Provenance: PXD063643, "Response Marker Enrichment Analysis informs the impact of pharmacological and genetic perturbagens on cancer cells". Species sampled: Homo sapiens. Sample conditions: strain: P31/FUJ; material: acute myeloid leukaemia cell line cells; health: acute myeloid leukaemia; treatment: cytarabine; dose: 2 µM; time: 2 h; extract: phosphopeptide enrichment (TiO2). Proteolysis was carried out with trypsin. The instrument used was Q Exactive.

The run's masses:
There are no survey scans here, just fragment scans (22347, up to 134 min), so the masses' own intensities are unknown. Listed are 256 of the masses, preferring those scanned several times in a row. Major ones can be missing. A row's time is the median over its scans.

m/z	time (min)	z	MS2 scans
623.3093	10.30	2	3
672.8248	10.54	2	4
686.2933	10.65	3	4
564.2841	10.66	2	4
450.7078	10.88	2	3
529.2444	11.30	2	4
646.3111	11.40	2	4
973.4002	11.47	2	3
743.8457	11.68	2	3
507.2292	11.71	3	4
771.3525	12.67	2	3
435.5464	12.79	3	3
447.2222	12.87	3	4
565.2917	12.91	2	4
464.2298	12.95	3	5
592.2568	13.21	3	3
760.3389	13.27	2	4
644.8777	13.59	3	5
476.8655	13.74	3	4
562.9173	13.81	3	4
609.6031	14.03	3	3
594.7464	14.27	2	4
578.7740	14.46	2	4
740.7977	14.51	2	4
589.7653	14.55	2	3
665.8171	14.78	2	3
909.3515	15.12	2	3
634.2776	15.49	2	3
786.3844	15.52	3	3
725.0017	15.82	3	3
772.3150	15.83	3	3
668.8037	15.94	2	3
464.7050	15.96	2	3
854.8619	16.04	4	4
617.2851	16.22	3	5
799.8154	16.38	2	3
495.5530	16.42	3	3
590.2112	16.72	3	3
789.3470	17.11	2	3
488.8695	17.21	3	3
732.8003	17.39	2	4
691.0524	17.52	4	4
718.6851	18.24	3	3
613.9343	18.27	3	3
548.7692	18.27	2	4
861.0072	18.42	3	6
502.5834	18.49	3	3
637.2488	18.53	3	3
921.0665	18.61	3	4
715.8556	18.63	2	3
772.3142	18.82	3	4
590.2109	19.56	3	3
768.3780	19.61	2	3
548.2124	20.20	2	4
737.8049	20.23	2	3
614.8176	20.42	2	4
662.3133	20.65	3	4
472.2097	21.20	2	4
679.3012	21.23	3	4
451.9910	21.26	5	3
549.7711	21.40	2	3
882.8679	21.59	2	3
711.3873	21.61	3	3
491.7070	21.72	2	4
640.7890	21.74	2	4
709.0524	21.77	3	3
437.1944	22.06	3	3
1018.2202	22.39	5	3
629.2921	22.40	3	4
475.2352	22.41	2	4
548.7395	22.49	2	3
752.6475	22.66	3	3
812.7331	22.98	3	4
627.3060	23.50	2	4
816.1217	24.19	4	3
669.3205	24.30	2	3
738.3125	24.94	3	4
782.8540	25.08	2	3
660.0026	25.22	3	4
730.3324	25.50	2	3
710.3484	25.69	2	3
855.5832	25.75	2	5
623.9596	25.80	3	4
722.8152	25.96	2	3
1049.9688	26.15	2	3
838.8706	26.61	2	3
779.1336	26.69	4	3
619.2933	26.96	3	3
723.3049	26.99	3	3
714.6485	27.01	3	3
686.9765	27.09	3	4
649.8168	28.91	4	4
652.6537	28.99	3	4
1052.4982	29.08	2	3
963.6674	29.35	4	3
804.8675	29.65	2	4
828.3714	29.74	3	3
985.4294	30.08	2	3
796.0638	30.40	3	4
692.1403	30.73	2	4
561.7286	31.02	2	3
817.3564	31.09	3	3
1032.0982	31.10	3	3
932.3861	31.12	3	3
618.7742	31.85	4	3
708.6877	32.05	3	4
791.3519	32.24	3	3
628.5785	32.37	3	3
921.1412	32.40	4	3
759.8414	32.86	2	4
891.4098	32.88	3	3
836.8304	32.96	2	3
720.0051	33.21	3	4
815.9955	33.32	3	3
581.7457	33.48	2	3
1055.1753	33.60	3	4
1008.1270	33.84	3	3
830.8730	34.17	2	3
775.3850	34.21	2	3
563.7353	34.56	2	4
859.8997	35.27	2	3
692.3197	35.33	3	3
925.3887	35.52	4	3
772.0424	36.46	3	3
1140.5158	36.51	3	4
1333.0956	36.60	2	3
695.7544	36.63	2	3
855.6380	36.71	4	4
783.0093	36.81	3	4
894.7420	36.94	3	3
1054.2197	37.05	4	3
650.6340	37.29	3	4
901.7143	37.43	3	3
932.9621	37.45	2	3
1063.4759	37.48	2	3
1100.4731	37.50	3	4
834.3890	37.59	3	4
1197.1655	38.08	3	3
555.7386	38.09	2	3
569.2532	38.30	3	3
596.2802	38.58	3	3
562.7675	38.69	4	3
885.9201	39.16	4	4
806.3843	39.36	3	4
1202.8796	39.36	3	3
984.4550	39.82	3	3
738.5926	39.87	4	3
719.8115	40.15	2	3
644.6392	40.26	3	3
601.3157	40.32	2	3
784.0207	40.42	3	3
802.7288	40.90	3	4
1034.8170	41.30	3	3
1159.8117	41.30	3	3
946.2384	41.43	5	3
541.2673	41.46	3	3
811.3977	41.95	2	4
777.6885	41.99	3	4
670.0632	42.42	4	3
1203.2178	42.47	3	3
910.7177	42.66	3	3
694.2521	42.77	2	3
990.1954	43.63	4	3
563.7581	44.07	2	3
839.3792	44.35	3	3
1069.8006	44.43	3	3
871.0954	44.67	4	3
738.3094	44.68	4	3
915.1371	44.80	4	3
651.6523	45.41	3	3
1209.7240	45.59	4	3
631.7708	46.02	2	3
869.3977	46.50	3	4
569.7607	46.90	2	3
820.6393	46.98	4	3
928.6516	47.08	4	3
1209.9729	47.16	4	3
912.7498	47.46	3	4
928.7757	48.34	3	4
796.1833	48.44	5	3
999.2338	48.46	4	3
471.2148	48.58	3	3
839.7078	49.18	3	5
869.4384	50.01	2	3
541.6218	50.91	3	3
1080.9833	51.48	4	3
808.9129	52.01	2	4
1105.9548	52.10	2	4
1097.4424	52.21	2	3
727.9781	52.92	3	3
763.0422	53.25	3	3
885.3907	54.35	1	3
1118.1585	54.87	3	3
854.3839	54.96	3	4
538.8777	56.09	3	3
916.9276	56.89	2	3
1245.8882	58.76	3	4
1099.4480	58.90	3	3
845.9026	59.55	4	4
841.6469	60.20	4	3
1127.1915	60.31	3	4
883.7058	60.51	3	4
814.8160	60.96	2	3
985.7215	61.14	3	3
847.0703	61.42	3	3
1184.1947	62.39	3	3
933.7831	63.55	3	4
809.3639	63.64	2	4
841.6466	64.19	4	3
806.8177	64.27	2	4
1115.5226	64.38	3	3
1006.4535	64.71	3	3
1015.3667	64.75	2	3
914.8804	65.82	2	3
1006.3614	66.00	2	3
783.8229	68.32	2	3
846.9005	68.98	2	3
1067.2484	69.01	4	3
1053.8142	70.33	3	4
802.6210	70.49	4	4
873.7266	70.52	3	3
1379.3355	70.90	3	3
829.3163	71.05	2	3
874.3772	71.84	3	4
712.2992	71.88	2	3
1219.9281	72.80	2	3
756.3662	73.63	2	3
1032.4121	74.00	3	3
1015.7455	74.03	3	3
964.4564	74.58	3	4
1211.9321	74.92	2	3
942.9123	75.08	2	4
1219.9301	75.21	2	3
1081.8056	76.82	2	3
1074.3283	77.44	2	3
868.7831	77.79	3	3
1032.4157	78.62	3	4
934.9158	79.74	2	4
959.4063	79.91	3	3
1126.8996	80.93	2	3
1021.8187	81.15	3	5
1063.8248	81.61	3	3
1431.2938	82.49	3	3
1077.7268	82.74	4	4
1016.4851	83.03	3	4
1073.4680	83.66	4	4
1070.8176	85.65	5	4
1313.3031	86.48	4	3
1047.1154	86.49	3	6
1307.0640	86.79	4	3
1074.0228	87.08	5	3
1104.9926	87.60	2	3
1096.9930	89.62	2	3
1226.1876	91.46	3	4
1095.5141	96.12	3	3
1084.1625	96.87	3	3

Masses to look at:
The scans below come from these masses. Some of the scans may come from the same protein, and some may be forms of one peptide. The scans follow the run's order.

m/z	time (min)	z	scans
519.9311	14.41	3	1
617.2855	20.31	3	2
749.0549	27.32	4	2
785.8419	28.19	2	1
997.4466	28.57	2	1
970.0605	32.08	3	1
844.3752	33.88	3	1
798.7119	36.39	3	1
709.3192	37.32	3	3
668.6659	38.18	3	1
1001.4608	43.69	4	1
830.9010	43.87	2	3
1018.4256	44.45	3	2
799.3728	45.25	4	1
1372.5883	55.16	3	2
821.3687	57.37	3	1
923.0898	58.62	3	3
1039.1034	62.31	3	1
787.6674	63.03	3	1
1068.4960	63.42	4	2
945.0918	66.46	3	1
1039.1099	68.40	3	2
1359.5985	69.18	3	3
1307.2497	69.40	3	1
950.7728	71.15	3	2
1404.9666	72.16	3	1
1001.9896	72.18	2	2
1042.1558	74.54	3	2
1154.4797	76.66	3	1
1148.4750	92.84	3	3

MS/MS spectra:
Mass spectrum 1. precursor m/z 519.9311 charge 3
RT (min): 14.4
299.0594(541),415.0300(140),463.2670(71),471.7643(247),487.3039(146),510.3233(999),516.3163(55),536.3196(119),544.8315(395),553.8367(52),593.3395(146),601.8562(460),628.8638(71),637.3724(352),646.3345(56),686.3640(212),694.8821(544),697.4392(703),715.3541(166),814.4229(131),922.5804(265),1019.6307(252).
Fragment assignments:
487.3039  y4
697.4392  y6 +PL
922.5804  y8 +PK
1019.6307  y9 +P
510.3233  y9++
686.3640  y12++ +ANS[Phospho]
544.8315  y10-H3PO4++
601.8562  y11-H3PO4++
637.3724  y12-H3PO4++
694.8821  y13-H3PO4++
Match: ADANS[Phospho]PPKPLSKPR
Confidence in the match: 0.99
From: DNA (cytosine-5)-methyltransferase 1 (DNMT1, P26358)

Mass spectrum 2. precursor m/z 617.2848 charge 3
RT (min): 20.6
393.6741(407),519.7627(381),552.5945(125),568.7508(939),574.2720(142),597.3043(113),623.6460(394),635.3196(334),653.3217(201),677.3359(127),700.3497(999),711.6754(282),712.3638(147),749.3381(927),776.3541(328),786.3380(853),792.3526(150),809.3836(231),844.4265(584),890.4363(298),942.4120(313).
Fragment assignments: -
Match: not identified

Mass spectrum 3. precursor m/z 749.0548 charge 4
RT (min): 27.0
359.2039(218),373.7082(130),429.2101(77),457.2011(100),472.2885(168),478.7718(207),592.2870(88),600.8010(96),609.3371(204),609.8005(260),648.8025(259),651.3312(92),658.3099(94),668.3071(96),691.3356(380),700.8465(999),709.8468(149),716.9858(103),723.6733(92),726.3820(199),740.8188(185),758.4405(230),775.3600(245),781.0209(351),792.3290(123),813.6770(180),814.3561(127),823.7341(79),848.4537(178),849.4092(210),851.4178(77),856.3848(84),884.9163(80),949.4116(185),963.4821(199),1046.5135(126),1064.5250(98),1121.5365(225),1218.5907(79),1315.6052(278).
Fragment assignments: -
Match: unassigned

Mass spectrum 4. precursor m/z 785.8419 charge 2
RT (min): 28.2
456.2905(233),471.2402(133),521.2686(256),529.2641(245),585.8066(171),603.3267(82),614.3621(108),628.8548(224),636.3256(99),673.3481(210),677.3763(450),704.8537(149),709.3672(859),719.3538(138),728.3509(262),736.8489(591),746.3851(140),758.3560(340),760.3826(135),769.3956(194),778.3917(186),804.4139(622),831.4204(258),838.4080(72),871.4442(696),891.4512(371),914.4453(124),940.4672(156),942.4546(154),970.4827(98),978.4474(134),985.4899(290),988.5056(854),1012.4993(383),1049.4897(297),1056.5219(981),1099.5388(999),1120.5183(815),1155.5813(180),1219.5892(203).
Fragment assignments:
673.3481  y5
760.3826  y6 +S
831.4204  y7 +A
978.4474  y8 +M[Oxidation]
1049.4897  y9 +A
1120.5183  y10 +A
1219.5892  y11 +V
985.4899  y9-CH4SO
1056.5219  y10-CH4SO
736.8489  parent-H3PO4++
Match: S[Phospho]PSVAAM[Oxidation]ASPQLC[Carbamidomethyl]R
Confidence in the match: 0.90
Close rivals: SPS[Phospho]VAAM[Oxidation]ASPQLC[Carbamidomethyl]R, probability 0.05
The doubt is over which residue is modified.
From: Isoform 2 of 3-mercaptopyruvate sulfurtransferase (MPST, P25325-2)

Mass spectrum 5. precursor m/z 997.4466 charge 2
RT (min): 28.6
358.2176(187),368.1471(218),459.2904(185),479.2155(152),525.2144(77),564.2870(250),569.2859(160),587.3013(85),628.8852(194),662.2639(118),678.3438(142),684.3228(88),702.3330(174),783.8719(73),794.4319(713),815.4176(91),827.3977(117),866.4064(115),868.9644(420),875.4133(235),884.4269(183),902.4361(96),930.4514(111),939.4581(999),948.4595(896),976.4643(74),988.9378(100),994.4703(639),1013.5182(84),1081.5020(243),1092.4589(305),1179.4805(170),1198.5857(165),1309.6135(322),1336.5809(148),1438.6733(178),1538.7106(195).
Fragment assignments:
525.2144  y4
662.2639  y5 +H
1092.4589  y9
1179.4805  y10 +S
587.3013  b5
702.3330  b6 +D
815.4176  b7 +L
902.4361  b8 +S
564.2870  y5-H3PO4
994.4703  y9-H3PO4
1081.5020  y10-H3PO4
1309.6135  y12-H3PO4
1438.6733  y13-H3PO4
783.8719  y14-H3PO4++
827.3977  y15-H3PO4++
569.2859  b5-H2O
684.3228  b6-H2O
884.4269  b8-H2O
1538.7106  b14-H3PO4
875.4133  b16-H3PO4++
948.4595  parent-H3PO4++
988.9378  parent-NH3++
Match: ELSKEDLSPAFDHS[Phospho]PNK
Confidence in the match: 0.99
From: Tyrosine-protein phosphatase non-receptor type 2 (PTPN2, P17706)

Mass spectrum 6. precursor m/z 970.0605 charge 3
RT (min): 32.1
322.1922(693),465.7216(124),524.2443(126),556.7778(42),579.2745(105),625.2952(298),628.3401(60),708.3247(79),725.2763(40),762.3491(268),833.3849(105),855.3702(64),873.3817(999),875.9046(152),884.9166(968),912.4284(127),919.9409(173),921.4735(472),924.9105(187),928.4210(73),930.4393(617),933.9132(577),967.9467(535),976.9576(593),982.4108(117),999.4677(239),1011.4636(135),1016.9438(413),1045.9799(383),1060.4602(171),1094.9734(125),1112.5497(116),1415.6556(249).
Fragment assignments:
322.1922  y2 +FR
524.2443  y4 +SD
625.2952  y5 +T
762.3491  y6 +H
833.3849  y7 +A
930.4393  y8 +P
465.7216  y8++
933.9132  y16++
912.4284  y8-H2O
999.4677  y9-H3PO4
1112.5497  y10-H3PO4
556.7778  y10-H3PO4++
1415.6556  y13-H3PO4
708.3247  y13-H3PO4++
884.9166  y16-H3PO4++
924.9105  y16-H2O++
928.4210  y17-H3PO4++
976.9576  y18-H3PO4++
1016.9438  y18-H2O++
1060.4602  y19-H3PO4++
Match: VDSSTNSS[Phospho]PSPQQSESLS[Phospho]PAHTSDFR
Confidence in the match: 0.70
Close rivals: VDSSTNSSPS[Phospho]PQQSESLS[Phospho]PAHTSDFR, probability 0.20; something unlisted, probability 0.10
The doubt is over which residue is modified.
From: B-cell CLL/lymphoma 7 protein family member B (BCL7B, Q9BQE9)

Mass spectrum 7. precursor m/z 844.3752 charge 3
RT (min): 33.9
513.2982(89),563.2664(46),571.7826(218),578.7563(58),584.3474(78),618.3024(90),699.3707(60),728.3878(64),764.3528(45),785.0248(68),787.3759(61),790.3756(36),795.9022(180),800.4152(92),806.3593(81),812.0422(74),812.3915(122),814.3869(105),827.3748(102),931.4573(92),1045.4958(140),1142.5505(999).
Fragment assignments:
513.2982  y5
584.3474  y6 +A
699.3707  y7 +D
800.4152  y8 +T
931.4573  y9 +M
1045.4958  y10 +N
1142.5505  y11 +P
571.7826  y11++
563.2664  y11-NH3++
Match: VSKS[Phospho]PS[Phospho]PASTSTVPNMTDAPTAPK
Confidence in the match: 0.25
Close rivals: VSKS[Phospho]PSPASTS[Phospho]TVPNMTDAPTAPK, probability 0.05; VSKSPS[Phospho]PASTS[Phospho]TVPNMTDAPTAPK, probability 0.05; VSKS[Phospho]PSPAS[Phospho]TSTVPNMTDAPTAPK, probability 0.05; something unlisted, probability 0.60
The doubt is over which residue is modified.
From: Little elongation complex subunit 2 (ICE2, Q659A1), if the peptide is right

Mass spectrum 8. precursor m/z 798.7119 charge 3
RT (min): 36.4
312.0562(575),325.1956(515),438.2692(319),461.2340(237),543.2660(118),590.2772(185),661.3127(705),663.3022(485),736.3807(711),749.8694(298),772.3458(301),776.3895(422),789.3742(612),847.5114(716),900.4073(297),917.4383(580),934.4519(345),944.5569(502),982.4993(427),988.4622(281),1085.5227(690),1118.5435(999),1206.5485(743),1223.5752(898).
Fragment assignments:
461.2340  y4
590.2772  y5 +E
661.3127  y6 +A
789.3742  y7 +Q
917.4383  y8 +Q
988.4622  y9 +A
1085.5227  y10 +P
543.2660  y10++
772.3458  y7-NH3
900.4073  y8-NH3
438.2692  internal PQVL
Match: LGSTAPQVLSTSS[Phospho]PAQQAENEAK
Confidence in the match: 0.50
Close rivals: LGSTAPQVLS[Phospho]TSSPAQQAENEAK, probability 0.10; LGSTAPQVLSTS[Phospho]SPAQQAENEAK, probability 0.10; LGSTAPQVLST[Phospho]SSPAQQAENEAK, probability 0.10; something unlisted, probability 0.20
The doubt is over which residue is modified.
From: NSFL1 cofactor p47 (NSFL1C, Q9UNZ2)

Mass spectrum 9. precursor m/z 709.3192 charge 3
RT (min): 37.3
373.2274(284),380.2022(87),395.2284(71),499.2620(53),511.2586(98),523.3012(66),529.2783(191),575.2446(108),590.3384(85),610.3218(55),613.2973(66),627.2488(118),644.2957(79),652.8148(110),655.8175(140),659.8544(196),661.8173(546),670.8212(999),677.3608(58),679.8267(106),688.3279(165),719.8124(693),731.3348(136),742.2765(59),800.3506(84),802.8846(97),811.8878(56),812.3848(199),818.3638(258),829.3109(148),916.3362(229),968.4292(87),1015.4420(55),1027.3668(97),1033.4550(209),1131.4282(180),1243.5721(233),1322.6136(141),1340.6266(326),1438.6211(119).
Fragment assignments:
627.2488  y5
742.2765  y6 +D
829.3109  y7 +S
916.3362  y8 +S
1131.4282  y10 +SQ
1438.6211  y13 +PPL
719.8124  y13++
688.3279  b6
644.2957  y6-H3PO4
731.3348  y7-H3PO4
818.3638  y8-H3PO4
1027.3668  y9-NH3
1033.4550  y10-H3PO4
670.8212  y13-H3PO4++
811.8878  y16-H3PO4++
395.2284  internal PPLS
610.3218  internal PPLSQS
Match: EYIPGQPPLSQSSDSS[Phospho]PTR
Confidence in the match: 0.65
Close rivals: EYIPGQPPLSQSSDS[Phospho]SPTR, probability 0.10; EYIPGQPPLSQSSDSSPT[Phospho]R, probability 0.10
The doubt is over which residue is modified.
From: Bifunctional glutamate/proline--tRNA ligase (EPRS1, P07814)

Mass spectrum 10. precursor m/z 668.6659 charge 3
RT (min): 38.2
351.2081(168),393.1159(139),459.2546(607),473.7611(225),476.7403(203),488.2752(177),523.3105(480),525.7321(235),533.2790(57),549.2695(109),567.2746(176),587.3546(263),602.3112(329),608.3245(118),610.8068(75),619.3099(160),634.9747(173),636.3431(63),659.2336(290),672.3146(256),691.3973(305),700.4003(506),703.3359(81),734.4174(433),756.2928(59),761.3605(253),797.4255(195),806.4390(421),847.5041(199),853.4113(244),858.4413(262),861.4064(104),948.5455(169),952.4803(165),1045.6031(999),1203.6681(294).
Fragment assignments:
459.2546  y4
587.3546  y5 +K
734.4174  y6 +F
847.5041  y7 +I
948.5455  y8 +T
1045.6031  y9 +P
523.3105  y9++
1203.6681  y11 +GT
700.4003  y13++ +PV
806.4390  y15++ +PD
393.1159  b3 +S[Phospho]PQ
691.3973  y13-H2O++
797.4255  y15-H2O++
703.3359  b7-H3PO4
861.4064  b9-H3PO4
567.2746  internal PDPVGT
Match: S[Phospho]PQPDPVGTPTIFKPQSK
Confidence in the match: 0.99
From: Proliferation marker protein Ki-67 (MKI67, P46013)

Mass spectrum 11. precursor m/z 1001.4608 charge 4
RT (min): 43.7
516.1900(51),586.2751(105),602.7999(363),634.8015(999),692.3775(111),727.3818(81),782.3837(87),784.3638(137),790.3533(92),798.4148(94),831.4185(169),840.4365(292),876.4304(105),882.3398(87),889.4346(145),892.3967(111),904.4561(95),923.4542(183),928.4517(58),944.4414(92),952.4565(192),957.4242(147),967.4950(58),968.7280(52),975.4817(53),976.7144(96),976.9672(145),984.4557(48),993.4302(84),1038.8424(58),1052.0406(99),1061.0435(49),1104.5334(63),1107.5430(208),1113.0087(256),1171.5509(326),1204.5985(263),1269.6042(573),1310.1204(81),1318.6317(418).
Fragment assignments: -
Match: no confident match

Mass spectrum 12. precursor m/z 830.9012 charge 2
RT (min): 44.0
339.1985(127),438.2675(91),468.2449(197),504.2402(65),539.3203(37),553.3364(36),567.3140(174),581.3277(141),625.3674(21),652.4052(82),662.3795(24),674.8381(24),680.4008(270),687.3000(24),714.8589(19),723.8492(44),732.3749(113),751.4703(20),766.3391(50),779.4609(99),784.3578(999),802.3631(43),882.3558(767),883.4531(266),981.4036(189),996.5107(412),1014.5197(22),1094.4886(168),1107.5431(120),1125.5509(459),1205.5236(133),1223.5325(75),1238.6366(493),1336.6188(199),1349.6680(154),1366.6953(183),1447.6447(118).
Fragment assignments:
504.2402  y4
981.4036  y8
1094.4886  y9 +I
1223.5325  y10 +E
1336.6188  y11 +L
438.2675  b4
567.3140  b5 +E
680.4008  b6 +I
779.4609  b7 +V
687.3000  y6-H3PO4
784.3578  y7-H3PO4
996.5107  y9-H3PO4
1125.5509  y10-H3PO4
1205.5236  y10-H2O
1238.6366  y11-H3PO4
1366.6953  y12-H3PO4
1447.6447  y12-NH3
732.3749  y13-H3PO4++
662.3795  b6-H2O
539.3203  a5
652.4052  a6
751.4703  a7
468.2449  internal PQLE
581.3277  internal PQLEI
Match: VPQLEIVPNS[Phospho]AEER
Confidence in the match: 0.99
From: Alpha-S1-casein (CSN1S1, P02662, Bos taurus), a common contaminant

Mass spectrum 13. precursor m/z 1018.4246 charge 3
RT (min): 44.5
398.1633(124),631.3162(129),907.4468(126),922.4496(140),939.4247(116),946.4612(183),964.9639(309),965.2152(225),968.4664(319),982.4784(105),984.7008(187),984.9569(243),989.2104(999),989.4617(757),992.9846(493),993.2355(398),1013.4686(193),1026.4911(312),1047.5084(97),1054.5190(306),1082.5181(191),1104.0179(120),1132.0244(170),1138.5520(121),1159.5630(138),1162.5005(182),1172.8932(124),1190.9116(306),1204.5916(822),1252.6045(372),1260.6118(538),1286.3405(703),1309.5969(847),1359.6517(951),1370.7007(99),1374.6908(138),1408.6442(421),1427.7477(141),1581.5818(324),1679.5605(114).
Fragment assignments:
989.4617  y20++
1138.5520  y24++
Match: T[Phospho]S[Phospho]PGQFGALGAC[Carbamidomethyl]YNPGGQLGGASAGAYHAR
Confidence in the match: 0.10
Close rivals: T[Phospho]HTGEKPYEC[Carbamidomethyl]NQC[Carbamidomethyl]GKAFRC[Carbamidomethyl]C[Carbamidomethyl]NSLR, probability 0.05; TS[Phospho]PGQFGALGAC[Carbamidomethyl]YNPGGQLGGAS[Phospho]AGAYHAR, probability 0.05; something unlisted, probability 0.80
From: Forkhead box protein E1 (FOXE1, O00358), if the peptide is right

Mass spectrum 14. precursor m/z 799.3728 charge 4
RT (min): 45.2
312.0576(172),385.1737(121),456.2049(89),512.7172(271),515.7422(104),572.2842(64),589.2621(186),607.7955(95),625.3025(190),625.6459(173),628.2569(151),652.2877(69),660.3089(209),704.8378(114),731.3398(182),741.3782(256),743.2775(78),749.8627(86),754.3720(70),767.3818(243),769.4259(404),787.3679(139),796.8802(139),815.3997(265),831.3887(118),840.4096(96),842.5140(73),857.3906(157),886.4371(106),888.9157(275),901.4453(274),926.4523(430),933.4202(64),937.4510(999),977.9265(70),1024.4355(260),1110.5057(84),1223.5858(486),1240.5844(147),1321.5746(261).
Fragment assignments:
589.2621  y7
660.3089  y8 +A
731.3398  y9 +A
901.4453  y11 +GL
704.8378  y15++
796.8802  y17++ +PS
840.4096  y18++ +S
888.9157  y19++ +P
937.4510  y20++ +P
625.3025  y20+++
1321.5746  b13
831.3887  y18-H2O++
754.3720  b8-H3PO4
1110.5057  b12-H3PO4
1223.5858  b13-H3PO4
652.2877  b13-H2O++
933.4202  b19-H2O++
Match: KGDGVLDS[Phospho]PDSGLPPSPSPSHWGLAAGGGGGER
Confidence in the match: 0.85
Close rivals: KGDGVLDSPDS[Phospho]GLPPSPSPSHWGLAAGGGGGER, probability 0.05
The doubt is over which residue is modified.
From: Refilin-B (RFLNB, Q8N5W9)

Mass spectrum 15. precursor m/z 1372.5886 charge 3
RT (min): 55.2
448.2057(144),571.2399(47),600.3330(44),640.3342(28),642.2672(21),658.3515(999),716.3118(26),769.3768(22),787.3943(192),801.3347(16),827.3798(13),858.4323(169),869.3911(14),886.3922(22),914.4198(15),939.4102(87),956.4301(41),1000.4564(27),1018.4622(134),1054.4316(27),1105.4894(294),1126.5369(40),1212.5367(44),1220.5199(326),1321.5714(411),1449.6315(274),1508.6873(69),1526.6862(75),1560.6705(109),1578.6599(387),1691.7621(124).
Fragment assignments:
658.3515  y6
787.3943  y7 +E
858.4323  y8 +A
1018.4622  y9 +C[Carbamidomethyl]
1105.4894  y10 +S
1220.5199  y11 +D
1321.5714  y12 +T
1449.6315  y13 +Q
1578.6599  y14 +E
1691.7621  y15 +L
956.4301  b9
1126.5369  b11 +GL
1526.6862  b15
640.3342  y6-H2O
769.3768  y7-H2O
1000.4564  y9-H2O
716.3118  y13-H2O++
1560.6705  y14-H2O
939.4102  b9-NH3
1508.6873  b15-H2O
571.2399  internal PSQEE
Match: NLSPSQEEAGLEDGVSGEIS[Phospho]DTELEQTDSC[Carbamidomethyl]AEPLSEGR
Confidence in the match: 0.50
Close rivals: NLSPSQEEAGLEDGVS[Phospho]GEISDTELEQTDSC[Carbamidomethyl]AEPLSEGR, probability 0.25; NLSPSQEEAGLEDGVSGEISDT[Phospho]ELEQTDSC[Carbamidomethyl]AEPLSEGR, probability 0.15
The doubt is over which residue is modified.
From: Poly(A)-specific ribonuclease PARN (PARN, O95453)

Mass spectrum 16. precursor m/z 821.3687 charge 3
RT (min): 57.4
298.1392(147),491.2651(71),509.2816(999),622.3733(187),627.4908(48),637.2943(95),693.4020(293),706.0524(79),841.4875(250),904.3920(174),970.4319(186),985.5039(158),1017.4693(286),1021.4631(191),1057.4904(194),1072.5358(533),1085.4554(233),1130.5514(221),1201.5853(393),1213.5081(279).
Fragment assignments:
509.2816  y4
622.3733  y5 +L
693.4020  y6 +A
985.5039  y8 +YE
1072.5358  y9 +S
1201.5853  y10 +E
Match: LSIFDANES[Phospho]GFESYEALPQHK
Confidence in the match: 0.50
Close rivals: LS[Phospho]IFDANESGFESYEALPQHK, probability 0.40
The doubt is over which residue is modified.
From: DNA (cytosine-5)-methyltransferase 1 (DNMT1, P26358)
Likely co-fragmented peptide: DSLLQDGEFSM[Oxidation]DLR (2+, m/z 821.37): y5 637.2943, y8 970.4319, y9 1085.4554, y10 1213.5081

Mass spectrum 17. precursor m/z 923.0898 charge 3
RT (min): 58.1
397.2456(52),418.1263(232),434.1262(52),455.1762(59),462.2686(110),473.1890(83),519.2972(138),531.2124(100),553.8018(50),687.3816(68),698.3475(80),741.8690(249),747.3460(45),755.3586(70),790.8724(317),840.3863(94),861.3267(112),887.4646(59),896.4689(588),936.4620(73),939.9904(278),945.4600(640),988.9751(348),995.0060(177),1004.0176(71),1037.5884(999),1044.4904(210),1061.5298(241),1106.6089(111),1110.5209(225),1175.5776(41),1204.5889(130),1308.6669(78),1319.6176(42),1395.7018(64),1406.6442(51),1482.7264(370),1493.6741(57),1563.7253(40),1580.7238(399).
Fragment assignments: -
Match: no peptide assigned

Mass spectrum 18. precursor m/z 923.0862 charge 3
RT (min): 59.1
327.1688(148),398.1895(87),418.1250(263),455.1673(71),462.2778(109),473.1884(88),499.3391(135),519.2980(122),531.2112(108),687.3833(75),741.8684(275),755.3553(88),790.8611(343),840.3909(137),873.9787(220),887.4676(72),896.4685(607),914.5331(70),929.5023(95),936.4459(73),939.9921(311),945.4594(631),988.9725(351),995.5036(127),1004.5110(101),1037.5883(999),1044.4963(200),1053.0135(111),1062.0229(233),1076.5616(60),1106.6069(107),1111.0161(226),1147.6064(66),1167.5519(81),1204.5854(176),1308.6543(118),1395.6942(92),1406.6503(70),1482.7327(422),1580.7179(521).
Fragment assignments: -
Match: no peptide assigned

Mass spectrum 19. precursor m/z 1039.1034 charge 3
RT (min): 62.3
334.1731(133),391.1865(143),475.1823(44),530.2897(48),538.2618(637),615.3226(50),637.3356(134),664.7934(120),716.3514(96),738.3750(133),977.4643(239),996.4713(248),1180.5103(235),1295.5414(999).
Fragment assignments:
391.1865  y3 +ESR
538.2618  y4 +F
637.3356  y5 +V
738.3750  y6 +T
996.4713  y8 +EE
334.1731  b3 +YGL
977.4643  b9
1180.5103  y10-H3PO4
1295.5414  y11-H3PO4
615.3226  b6-NH3
716.3514  b7-NH3
475.1823  internal PTEM[Oxidation]
Match: YGLLANTEDPTEM[Oxidation]ASLDS[Phospho]DEETVFESR
Confidence in the match: 0.90
From: Protein FAM174C (FAM174C, Q9BVV8)

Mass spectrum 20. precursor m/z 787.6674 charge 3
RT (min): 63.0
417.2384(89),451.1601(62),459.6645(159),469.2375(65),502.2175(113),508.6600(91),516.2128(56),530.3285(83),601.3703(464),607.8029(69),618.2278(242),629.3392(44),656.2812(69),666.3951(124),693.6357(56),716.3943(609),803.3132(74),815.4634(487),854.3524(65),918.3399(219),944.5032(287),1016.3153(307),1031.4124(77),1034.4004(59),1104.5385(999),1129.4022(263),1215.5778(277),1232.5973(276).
Fragment assignments:
530.3285  y4
601.3703  y5 +A
716.3943  y6 +D
815.4634  y7 +V
944.5032  y8 +E
1104.5385  y9 +C[Carbamidomethyl]
1232.5973  y10 +Q
1016.3153  b8
508.6600  b8++
1129.4022  b9 +I
1215.5778  y10-NH3
607.8029  y10-H2O++
656.2812  b6-H3PO4
803.3132  b7-H3PO4
918.3399  b8-H3PO4
1031.4124  b9-H3PO4
516.2128  b9-H3PO4++
Match: S[Phospho]NDRNSM[Oxidation]DIQC[Carbamidomethyl]EVDALLER
Confidence in the match: 0.55
Close rivals: SNDRNS[Phospho]M[Oxidation]DIQC[Carbamidomethyl]EVDALLER, probability 0.40
The doubt is over which residue is modified.
From: Kinesin-like protein KIF23 (KIF23, Q02241)

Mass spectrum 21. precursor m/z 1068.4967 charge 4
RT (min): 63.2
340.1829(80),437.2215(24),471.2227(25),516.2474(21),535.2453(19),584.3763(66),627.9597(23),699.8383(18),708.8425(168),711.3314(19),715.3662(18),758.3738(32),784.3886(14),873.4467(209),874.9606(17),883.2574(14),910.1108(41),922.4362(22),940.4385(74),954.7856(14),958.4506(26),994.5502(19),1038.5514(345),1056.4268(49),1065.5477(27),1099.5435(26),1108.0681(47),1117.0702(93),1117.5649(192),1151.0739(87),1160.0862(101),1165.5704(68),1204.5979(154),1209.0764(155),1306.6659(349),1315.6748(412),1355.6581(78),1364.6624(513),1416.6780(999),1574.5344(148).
Fragment assignments: -
Match: no peptide assigned

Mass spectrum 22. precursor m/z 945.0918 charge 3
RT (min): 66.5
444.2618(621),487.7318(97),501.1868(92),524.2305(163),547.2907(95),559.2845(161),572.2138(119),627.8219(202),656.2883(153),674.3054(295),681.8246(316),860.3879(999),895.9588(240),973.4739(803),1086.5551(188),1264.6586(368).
Fragment assignments:
444.2618  y4
559.2845  y5 +D
674.3054  y6 +D
860.3879  y7 +W
973.4739  y8 +I
1086.5551  y9 +I
524.2305  b5-NH3
656.2883  internal PDVNTE
Match: QTVPDVNTEPS[Phospho]QNEQIIWDDPTAR
Confidence in the match: 0.50
Close rivals: QTVPDVNT[Phospho]EPSQNEQIIWDDPTAR, probability 0.30; QT[Phospho]VPDVNTEPSQNEQIIWDDPTAR, probability 0.10
The doubt is over which residue is modified.
From: DNA topoisomerase 2-binding protein 1 (TOPBP1, Q92547)

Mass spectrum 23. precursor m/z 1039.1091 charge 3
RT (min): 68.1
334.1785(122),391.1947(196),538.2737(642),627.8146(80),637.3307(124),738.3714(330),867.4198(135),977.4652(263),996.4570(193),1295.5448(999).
The same precursor as scan 19, but 6 min later. Shared peaks include that scan's b3, b9, y3, y5, y6 and y8.
Fragment assignments:
391.1947  y3 +ESR
637.3307  y5 +VF
738.3714  y6 +T
867.4198  y7 +E
996.4570  y8 +E
334.1785  b3 +YGL
977.4652  b9
1295.5448  y11-H3PO4
Match: YGLLANTEDPTEM[Oxidation]ASLDS[Phospho]DEETVFESR
Confidence in the match: 0.85
Close rivals: something unlisted, probability 0.15
From: Protein FAM174C (FAM174C, Q9BVV8)

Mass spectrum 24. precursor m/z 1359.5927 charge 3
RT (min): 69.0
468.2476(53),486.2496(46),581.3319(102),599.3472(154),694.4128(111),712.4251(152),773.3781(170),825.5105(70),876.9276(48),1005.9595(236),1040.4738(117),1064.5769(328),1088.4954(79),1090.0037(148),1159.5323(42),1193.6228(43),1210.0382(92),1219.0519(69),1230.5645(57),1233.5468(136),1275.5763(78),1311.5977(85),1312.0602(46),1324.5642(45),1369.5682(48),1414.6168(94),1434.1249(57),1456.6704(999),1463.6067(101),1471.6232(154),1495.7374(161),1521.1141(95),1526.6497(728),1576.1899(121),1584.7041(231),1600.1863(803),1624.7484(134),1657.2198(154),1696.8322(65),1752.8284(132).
Fragment assignments:
1064.5769  y10
1193.6228  y11 +E
1495.7374  y14 +SSQ
1752.8284  y17 +GAE
876.9276  y17++
1005.9595  y19++ +EE
599.3472  b6
712.4251  b7 +L
825.5105  b8 +L
1233.5468  y24-H3PO4++
1324.5642  y25-NH3++
581.3319  b6-H2O
694.4128  b7-H2O
Match: LLTAAELLLDY[Phospho]DTGS[Phospho]EEAEEGAESSQEPVAHTVSEPK as its M+1 isotope
Confidence in the match: 0.50
Close rivals: LLTAAELLLDYDT[Phospho]GS[Phospho]EEAEEGAESSQEPVAHTVSEPK as its M+1 isotope, probability 0.30; LLTAAELLLDY[Phospho]DT[Phospho]GSEEAEEGAESSQEPVAHTVSEPK as its M+1 isotope, probability 0.05
The doubt is over which residue is modified.
From: SAM and SH3 domain-containing protein 3 (SASH3, O75995)

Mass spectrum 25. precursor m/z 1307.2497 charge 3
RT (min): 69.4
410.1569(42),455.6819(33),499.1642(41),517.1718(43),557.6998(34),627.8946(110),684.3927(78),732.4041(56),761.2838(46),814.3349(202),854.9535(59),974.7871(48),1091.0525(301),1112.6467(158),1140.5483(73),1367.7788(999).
Fragment assignments:
732.4041  y6
1112.6467  y10
1367.7788  y13 +PSA
684.3927  y13++
1091.0525  y21-H3PO4++
Match: TFQQIQEEEDDDYPGSYS[Phospho]PQDPSAGPLLTEELIK
Confidence in the match: 0.50
Close rivals: TFQQIQEEEDDDYPGS[Phospho]YSPQDPSAGPLLTEELIK, probability 0.05; something unlisted, probability 0.45
The doubt is over which residue is modified.
From: Regulation of nuclear pre-mRNA domain-containing protein 1B (RPRD1B, Q9NQG5), if the peptide is right

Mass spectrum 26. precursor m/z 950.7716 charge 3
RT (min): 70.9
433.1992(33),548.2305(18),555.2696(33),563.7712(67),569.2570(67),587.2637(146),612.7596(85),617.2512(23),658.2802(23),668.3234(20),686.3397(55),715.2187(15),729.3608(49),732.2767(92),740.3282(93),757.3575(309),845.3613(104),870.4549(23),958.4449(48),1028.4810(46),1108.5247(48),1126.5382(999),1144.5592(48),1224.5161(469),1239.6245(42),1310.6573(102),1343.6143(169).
Fragment assignments:
433.1992  y3 +EER
548.2305  y4 +D
715.2187  y5 +S[Phospho]
1224.5161  y10
612.7596  y10++
658.2802  b5
757.3575  b6 +V
1028.4810  b9 +PSS
1343.6143  b12 +VTD
617.2512  y5-H3PO4
732.2767  y6-H3PO4
845.3613  y7-H3PO4
958.4449  y8-H3PO4
1126.5382  y10-H3PO4
563.7712  y10-H3PO4++
1239.6245  y11-H3PO4
1310.6573  y12-H3PO4
740.3282  b6-NH3
729.3608  a6
587.2637  internal PSSVTD
Match: WVEENVPSSVTDVALPALLDS[Phospho]DEER
Confidence in the match: 0.99
From: Transmembrane protein 87A (TMEM87A, Q8NBN3)

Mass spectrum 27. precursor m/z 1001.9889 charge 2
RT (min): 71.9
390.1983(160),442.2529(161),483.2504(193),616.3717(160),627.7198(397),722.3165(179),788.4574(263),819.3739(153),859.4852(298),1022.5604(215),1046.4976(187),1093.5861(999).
Fragment assignments:
390.1983  y3 +NEK
616.3717  y5 +LL
788.4574  y7 +TA
859.4852  y8 +A
1022.5604  y9 +Y
1093.5861  y10 +A
483.2504  b5-H3PO4
1046.4976  b10-H3PO4
Match: TIS[Phospho]AQDTLAYATALLNEK
Confidence in the match: 0.45
Close rivals: T[Phospho]ISAQDTLAYATALLNEK, probability 0.35; TISAQDT[Phospho]LAYATALLNEK, probability 0.10
The doubt is over which residue is modified.
From: Ubiquitin carboxyl-terminal hydrolase 24 (USP24, Q9UPU5)

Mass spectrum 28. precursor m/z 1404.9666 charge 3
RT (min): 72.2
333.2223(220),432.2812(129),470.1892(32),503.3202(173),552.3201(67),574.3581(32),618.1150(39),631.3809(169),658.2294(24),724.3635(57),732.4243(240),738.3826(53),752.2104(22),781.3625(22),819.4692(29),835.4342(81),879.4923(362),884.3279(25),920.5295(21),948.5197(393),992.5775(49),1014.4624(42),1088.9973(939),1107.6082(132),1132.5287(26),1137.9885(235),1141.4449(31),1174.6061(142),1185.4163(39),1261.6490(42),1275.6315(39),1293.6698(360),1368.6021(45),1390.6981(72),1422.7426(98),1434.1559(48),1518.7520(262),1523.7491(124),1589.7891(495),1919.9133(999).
Fragment assignments: -
Match: unassigned

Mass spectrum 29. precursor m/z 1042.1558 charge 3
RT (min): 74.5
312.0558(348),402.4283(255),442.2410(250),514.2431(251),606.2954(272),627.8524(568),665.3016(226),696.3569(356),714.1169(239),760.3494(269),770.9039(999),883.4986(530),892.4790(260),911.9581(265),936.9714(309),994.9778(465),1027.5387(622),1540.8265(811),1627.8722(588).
Fragment assignments:
883.4986  y9
1027.5387  y11 +GS
1540.8265  y16
770.9039  y16++
994.9778  y20++
514.2431  b5
696.3569  b7-H2O
Match: ALEEALSIQT[Phospho]PPSS[Phospho]PPTAFGSPEGAGALLR
Confidence in the match: 0.30
Close rivals: ALEEALS[Phospho]IQTPPSS[Phospho]PPTAFGSPEGAGALLR, probability 0.20; something unlisted, probability 0.50
The doubt is over which residue is modified.
From: TNFAIP3-interacting protein 1 (TNIP1, Q15025), if the peptide is right

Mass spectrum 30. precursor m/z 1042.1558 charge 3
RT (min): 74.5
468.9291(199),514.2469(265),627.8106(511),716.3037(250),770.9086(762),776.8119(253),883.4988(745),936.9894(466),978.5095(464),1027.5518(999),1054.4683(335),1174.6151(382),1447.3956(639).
Fragment assignments:
883.4988  y9
1027.5518  y11 +GS
1174.6151  y12 +F
770.9086  y16++
514.2469  b5
Match: ALEEALSIQT[Phospho]PPSS[Phospho]PPTAFGSPEGAGALLR
Confidence in the match: 0.25
Close rivals: ALEEALS[Phospho]IQTPPSS[Phospho]PPTAFGSPEGAGALLR, probability 0.10; ALEEALS[Phospho]IQT[Phospho]PPSSPPTAFGSPEGAGALLR, probability 0.10; ALEEALSIQT[Phospho]PPS[Phospho]SPPTAFGSPEGAGALLR, probability 0.10; something unlisted, probability 0.45
The doubt is over which residue is modified.
From: TNFAIP3-interacting protein 1 (TNIP1, Q15025), if the peptide is right

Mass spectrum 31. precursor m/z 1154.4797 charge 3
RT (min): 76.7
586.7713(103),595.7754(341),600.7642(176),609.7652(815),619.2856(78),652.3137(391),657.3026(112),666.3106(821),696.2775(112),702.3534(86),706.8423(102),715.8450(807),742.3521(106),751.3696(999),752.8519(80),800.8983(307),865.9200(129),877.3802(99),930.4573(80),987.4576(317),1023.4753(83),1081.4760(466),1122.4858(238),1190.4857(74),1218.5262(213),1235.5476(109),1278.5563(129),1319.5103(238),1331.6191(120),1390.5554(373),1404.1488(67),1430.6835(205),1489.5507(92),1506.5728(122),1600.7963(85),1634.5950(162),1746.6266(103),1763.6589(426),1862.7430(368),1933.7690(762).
Fragment assignments:
619.2856  y5
877.3802  y7 +EE
1190.4857  y10-H3PO4
1319.5103  y11-H3PO4
1390.5554  y12-H3PO4
1634.5950  y14-H3PO4
1763.6589  y15-H3PO4
1862.7430  y16-H3PO4
1933.7690  y17-H3PO4
600.7642  b12-NH3++
657.3026  b13-NH3++
706.8423  b14-NH3++
742.3521  b15-NH3++
Match: C[Carbamidomethyl]GSGPVHISGQHLVAVEEDAES[Phospho]EDEEEEDVK as its M+1 isotope
Confidence in the match: 0.90
From: Nucleophosmin (NPM1, P06748)

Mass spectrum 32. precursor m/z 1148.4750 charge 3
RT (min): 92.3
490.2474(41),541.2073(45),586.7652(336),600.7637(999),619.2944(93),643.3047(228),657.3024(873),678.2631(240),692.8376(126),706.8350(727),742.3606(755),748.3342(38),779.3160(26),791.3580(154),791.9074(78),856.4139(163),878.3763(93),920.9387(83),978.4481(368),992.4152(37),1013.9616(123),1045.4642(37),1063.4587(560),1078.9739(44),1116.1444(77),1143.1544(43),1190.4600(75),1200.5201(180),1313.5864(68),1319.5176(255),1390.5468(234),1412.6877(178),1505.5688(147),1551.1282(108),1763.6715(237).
Fragment assignments: -
Match: unknown

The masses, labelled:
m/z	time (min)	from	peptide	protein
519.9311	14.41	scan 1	ADANS[Phospho]PPKPLSKPR	DNMT1
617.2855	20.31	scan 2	no label	-
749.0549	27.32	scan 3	no label	-
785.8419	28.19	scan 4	S[Phospho]PSVAAM[Oxidation]ASPQLC[Carbamidomethyl]R (site uncertain)	MPST
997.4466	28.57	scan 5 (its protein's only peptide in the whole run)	ELSKEDLSPAFDHS[Phospho]PNK	PTPN2 (rests on one peptide)
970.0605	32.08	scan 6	VDSSTNSS[Phospho]PSPQQSESLS[Phospho]PAHTSDFR (site uncertain)	BCL7B
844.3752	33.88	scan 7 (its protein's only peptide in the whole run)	VSKS[Phospho]PS[Phospho]PASTSTVPNMTDAPTAPK (only a guess)	ICE2, if the peptide is right (rests on one peptide)
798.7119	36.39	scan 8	LGSTAPQVLSTSS[Phospho]PAQQAENEAK (site uncertain)	NSFL1C
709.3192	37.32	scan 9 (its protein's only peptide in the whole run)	EYIPGQPPLSQSSDSS[Phospho]PTR (site uncertain)	EPRS1 (rests on one peptide)
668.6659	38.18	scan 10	S[Phospho]PQPDPVGTPTIFKPQSK	MKI67
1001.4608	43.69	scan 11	no label	-
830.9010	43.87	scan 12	VPQLEIVPNS[Phospho]AEER	CSN1S1 of Bos taurus, a contaminant
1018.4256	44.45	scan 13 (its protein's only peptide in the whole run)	T[Phospho]S[Phospho]PGQFGALGAC[Carbamidomethyl]YNPGGQLGGASAGAYHAR (only a guess)	FOXE1, if the peptide is right (rests on one peptide)
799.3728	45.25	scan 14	KGDGVLDS[Phospho]PDSGLPPSPSPSHWGLAAGGGGGER (site uncertain)	RFLNB
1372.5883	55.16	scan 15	NLSPSQEEAGLEDGVSGEIS[Phospho]DTELEQTDSC[Carbamidomethyl]AEPLSEGR (site uncertain)	PARN
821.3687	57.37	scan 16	LSIFDANES[Phospho]GFESYEALPQHK (site uncertain)	DNMT1
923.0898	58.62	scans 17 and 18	no label	-
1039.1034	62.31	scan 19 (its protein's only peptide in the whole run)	YGLLANTEDPTEM[Oxidation]ASLDS[Phospho]DEETVFESR	FAM174C (rests on one peptide)
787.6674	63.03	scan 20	S[Phospho]NDRNSM[Oxidation]DIQC[Carbamidomethyl]EVDALLER (site uncertain)	KIF23
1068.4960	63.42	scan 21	no label	-
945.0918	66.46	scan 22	QTVPDVNTEPS[Phospho]QNEQIIWDDPTAR (site uncertain)	TOPBP1
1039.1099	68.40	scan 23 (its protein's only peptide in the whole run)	YGLLANTEDPTEM[Oxidation]ASLDS[Phospho]DEETVFESR	FAM174C (rests on one peptide)
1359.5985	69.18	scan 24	LLTAAELLLDY[Phospho]DTGS[Phospho]EEAEEGAESSQEPVAHTVSEPK as its M+1 isotope (site uncertain)	SASH3
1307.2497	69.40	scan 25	TFQQIQEEEDDDYPGSYS[Phospho]PQDPSAGPLLTEELIK (uncertain)	RPRD1B, if the peptide is right
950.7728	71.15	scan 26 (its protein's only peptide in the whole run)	WVEENVPSSVTDVALPALLDS[Phospho]DEER	TMEM87A (rests on one peptide)
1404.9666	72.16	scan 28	no label	-
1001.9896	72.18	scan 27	TIS[Phospho]AQDTLAYATALLNEK (site uncertain)	USP24
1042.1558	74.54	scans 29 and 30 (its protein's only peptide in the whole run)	ALEEALSIQT[Phospho]PPSS[Phospho]PPTAFGSPEGAGALLR (only a guess)	TNIP1, if the peptide is right (rests on one peptide)
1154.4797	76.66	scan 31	C[Carbamidomethyl]GSGPVHISGQHLVAVEEDAES[Phospho]EDEEEEDVK as its M+1 isotope	NPM1
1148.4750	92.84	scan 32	no label	-

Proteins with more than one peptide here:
- Scans 1 and 16: 2 peptides of DNA (cytosine-5)-methyltransferase 1 (DNMT1, P26358). These scans cover residues 123-136 and 386-406 of its 1616 residues.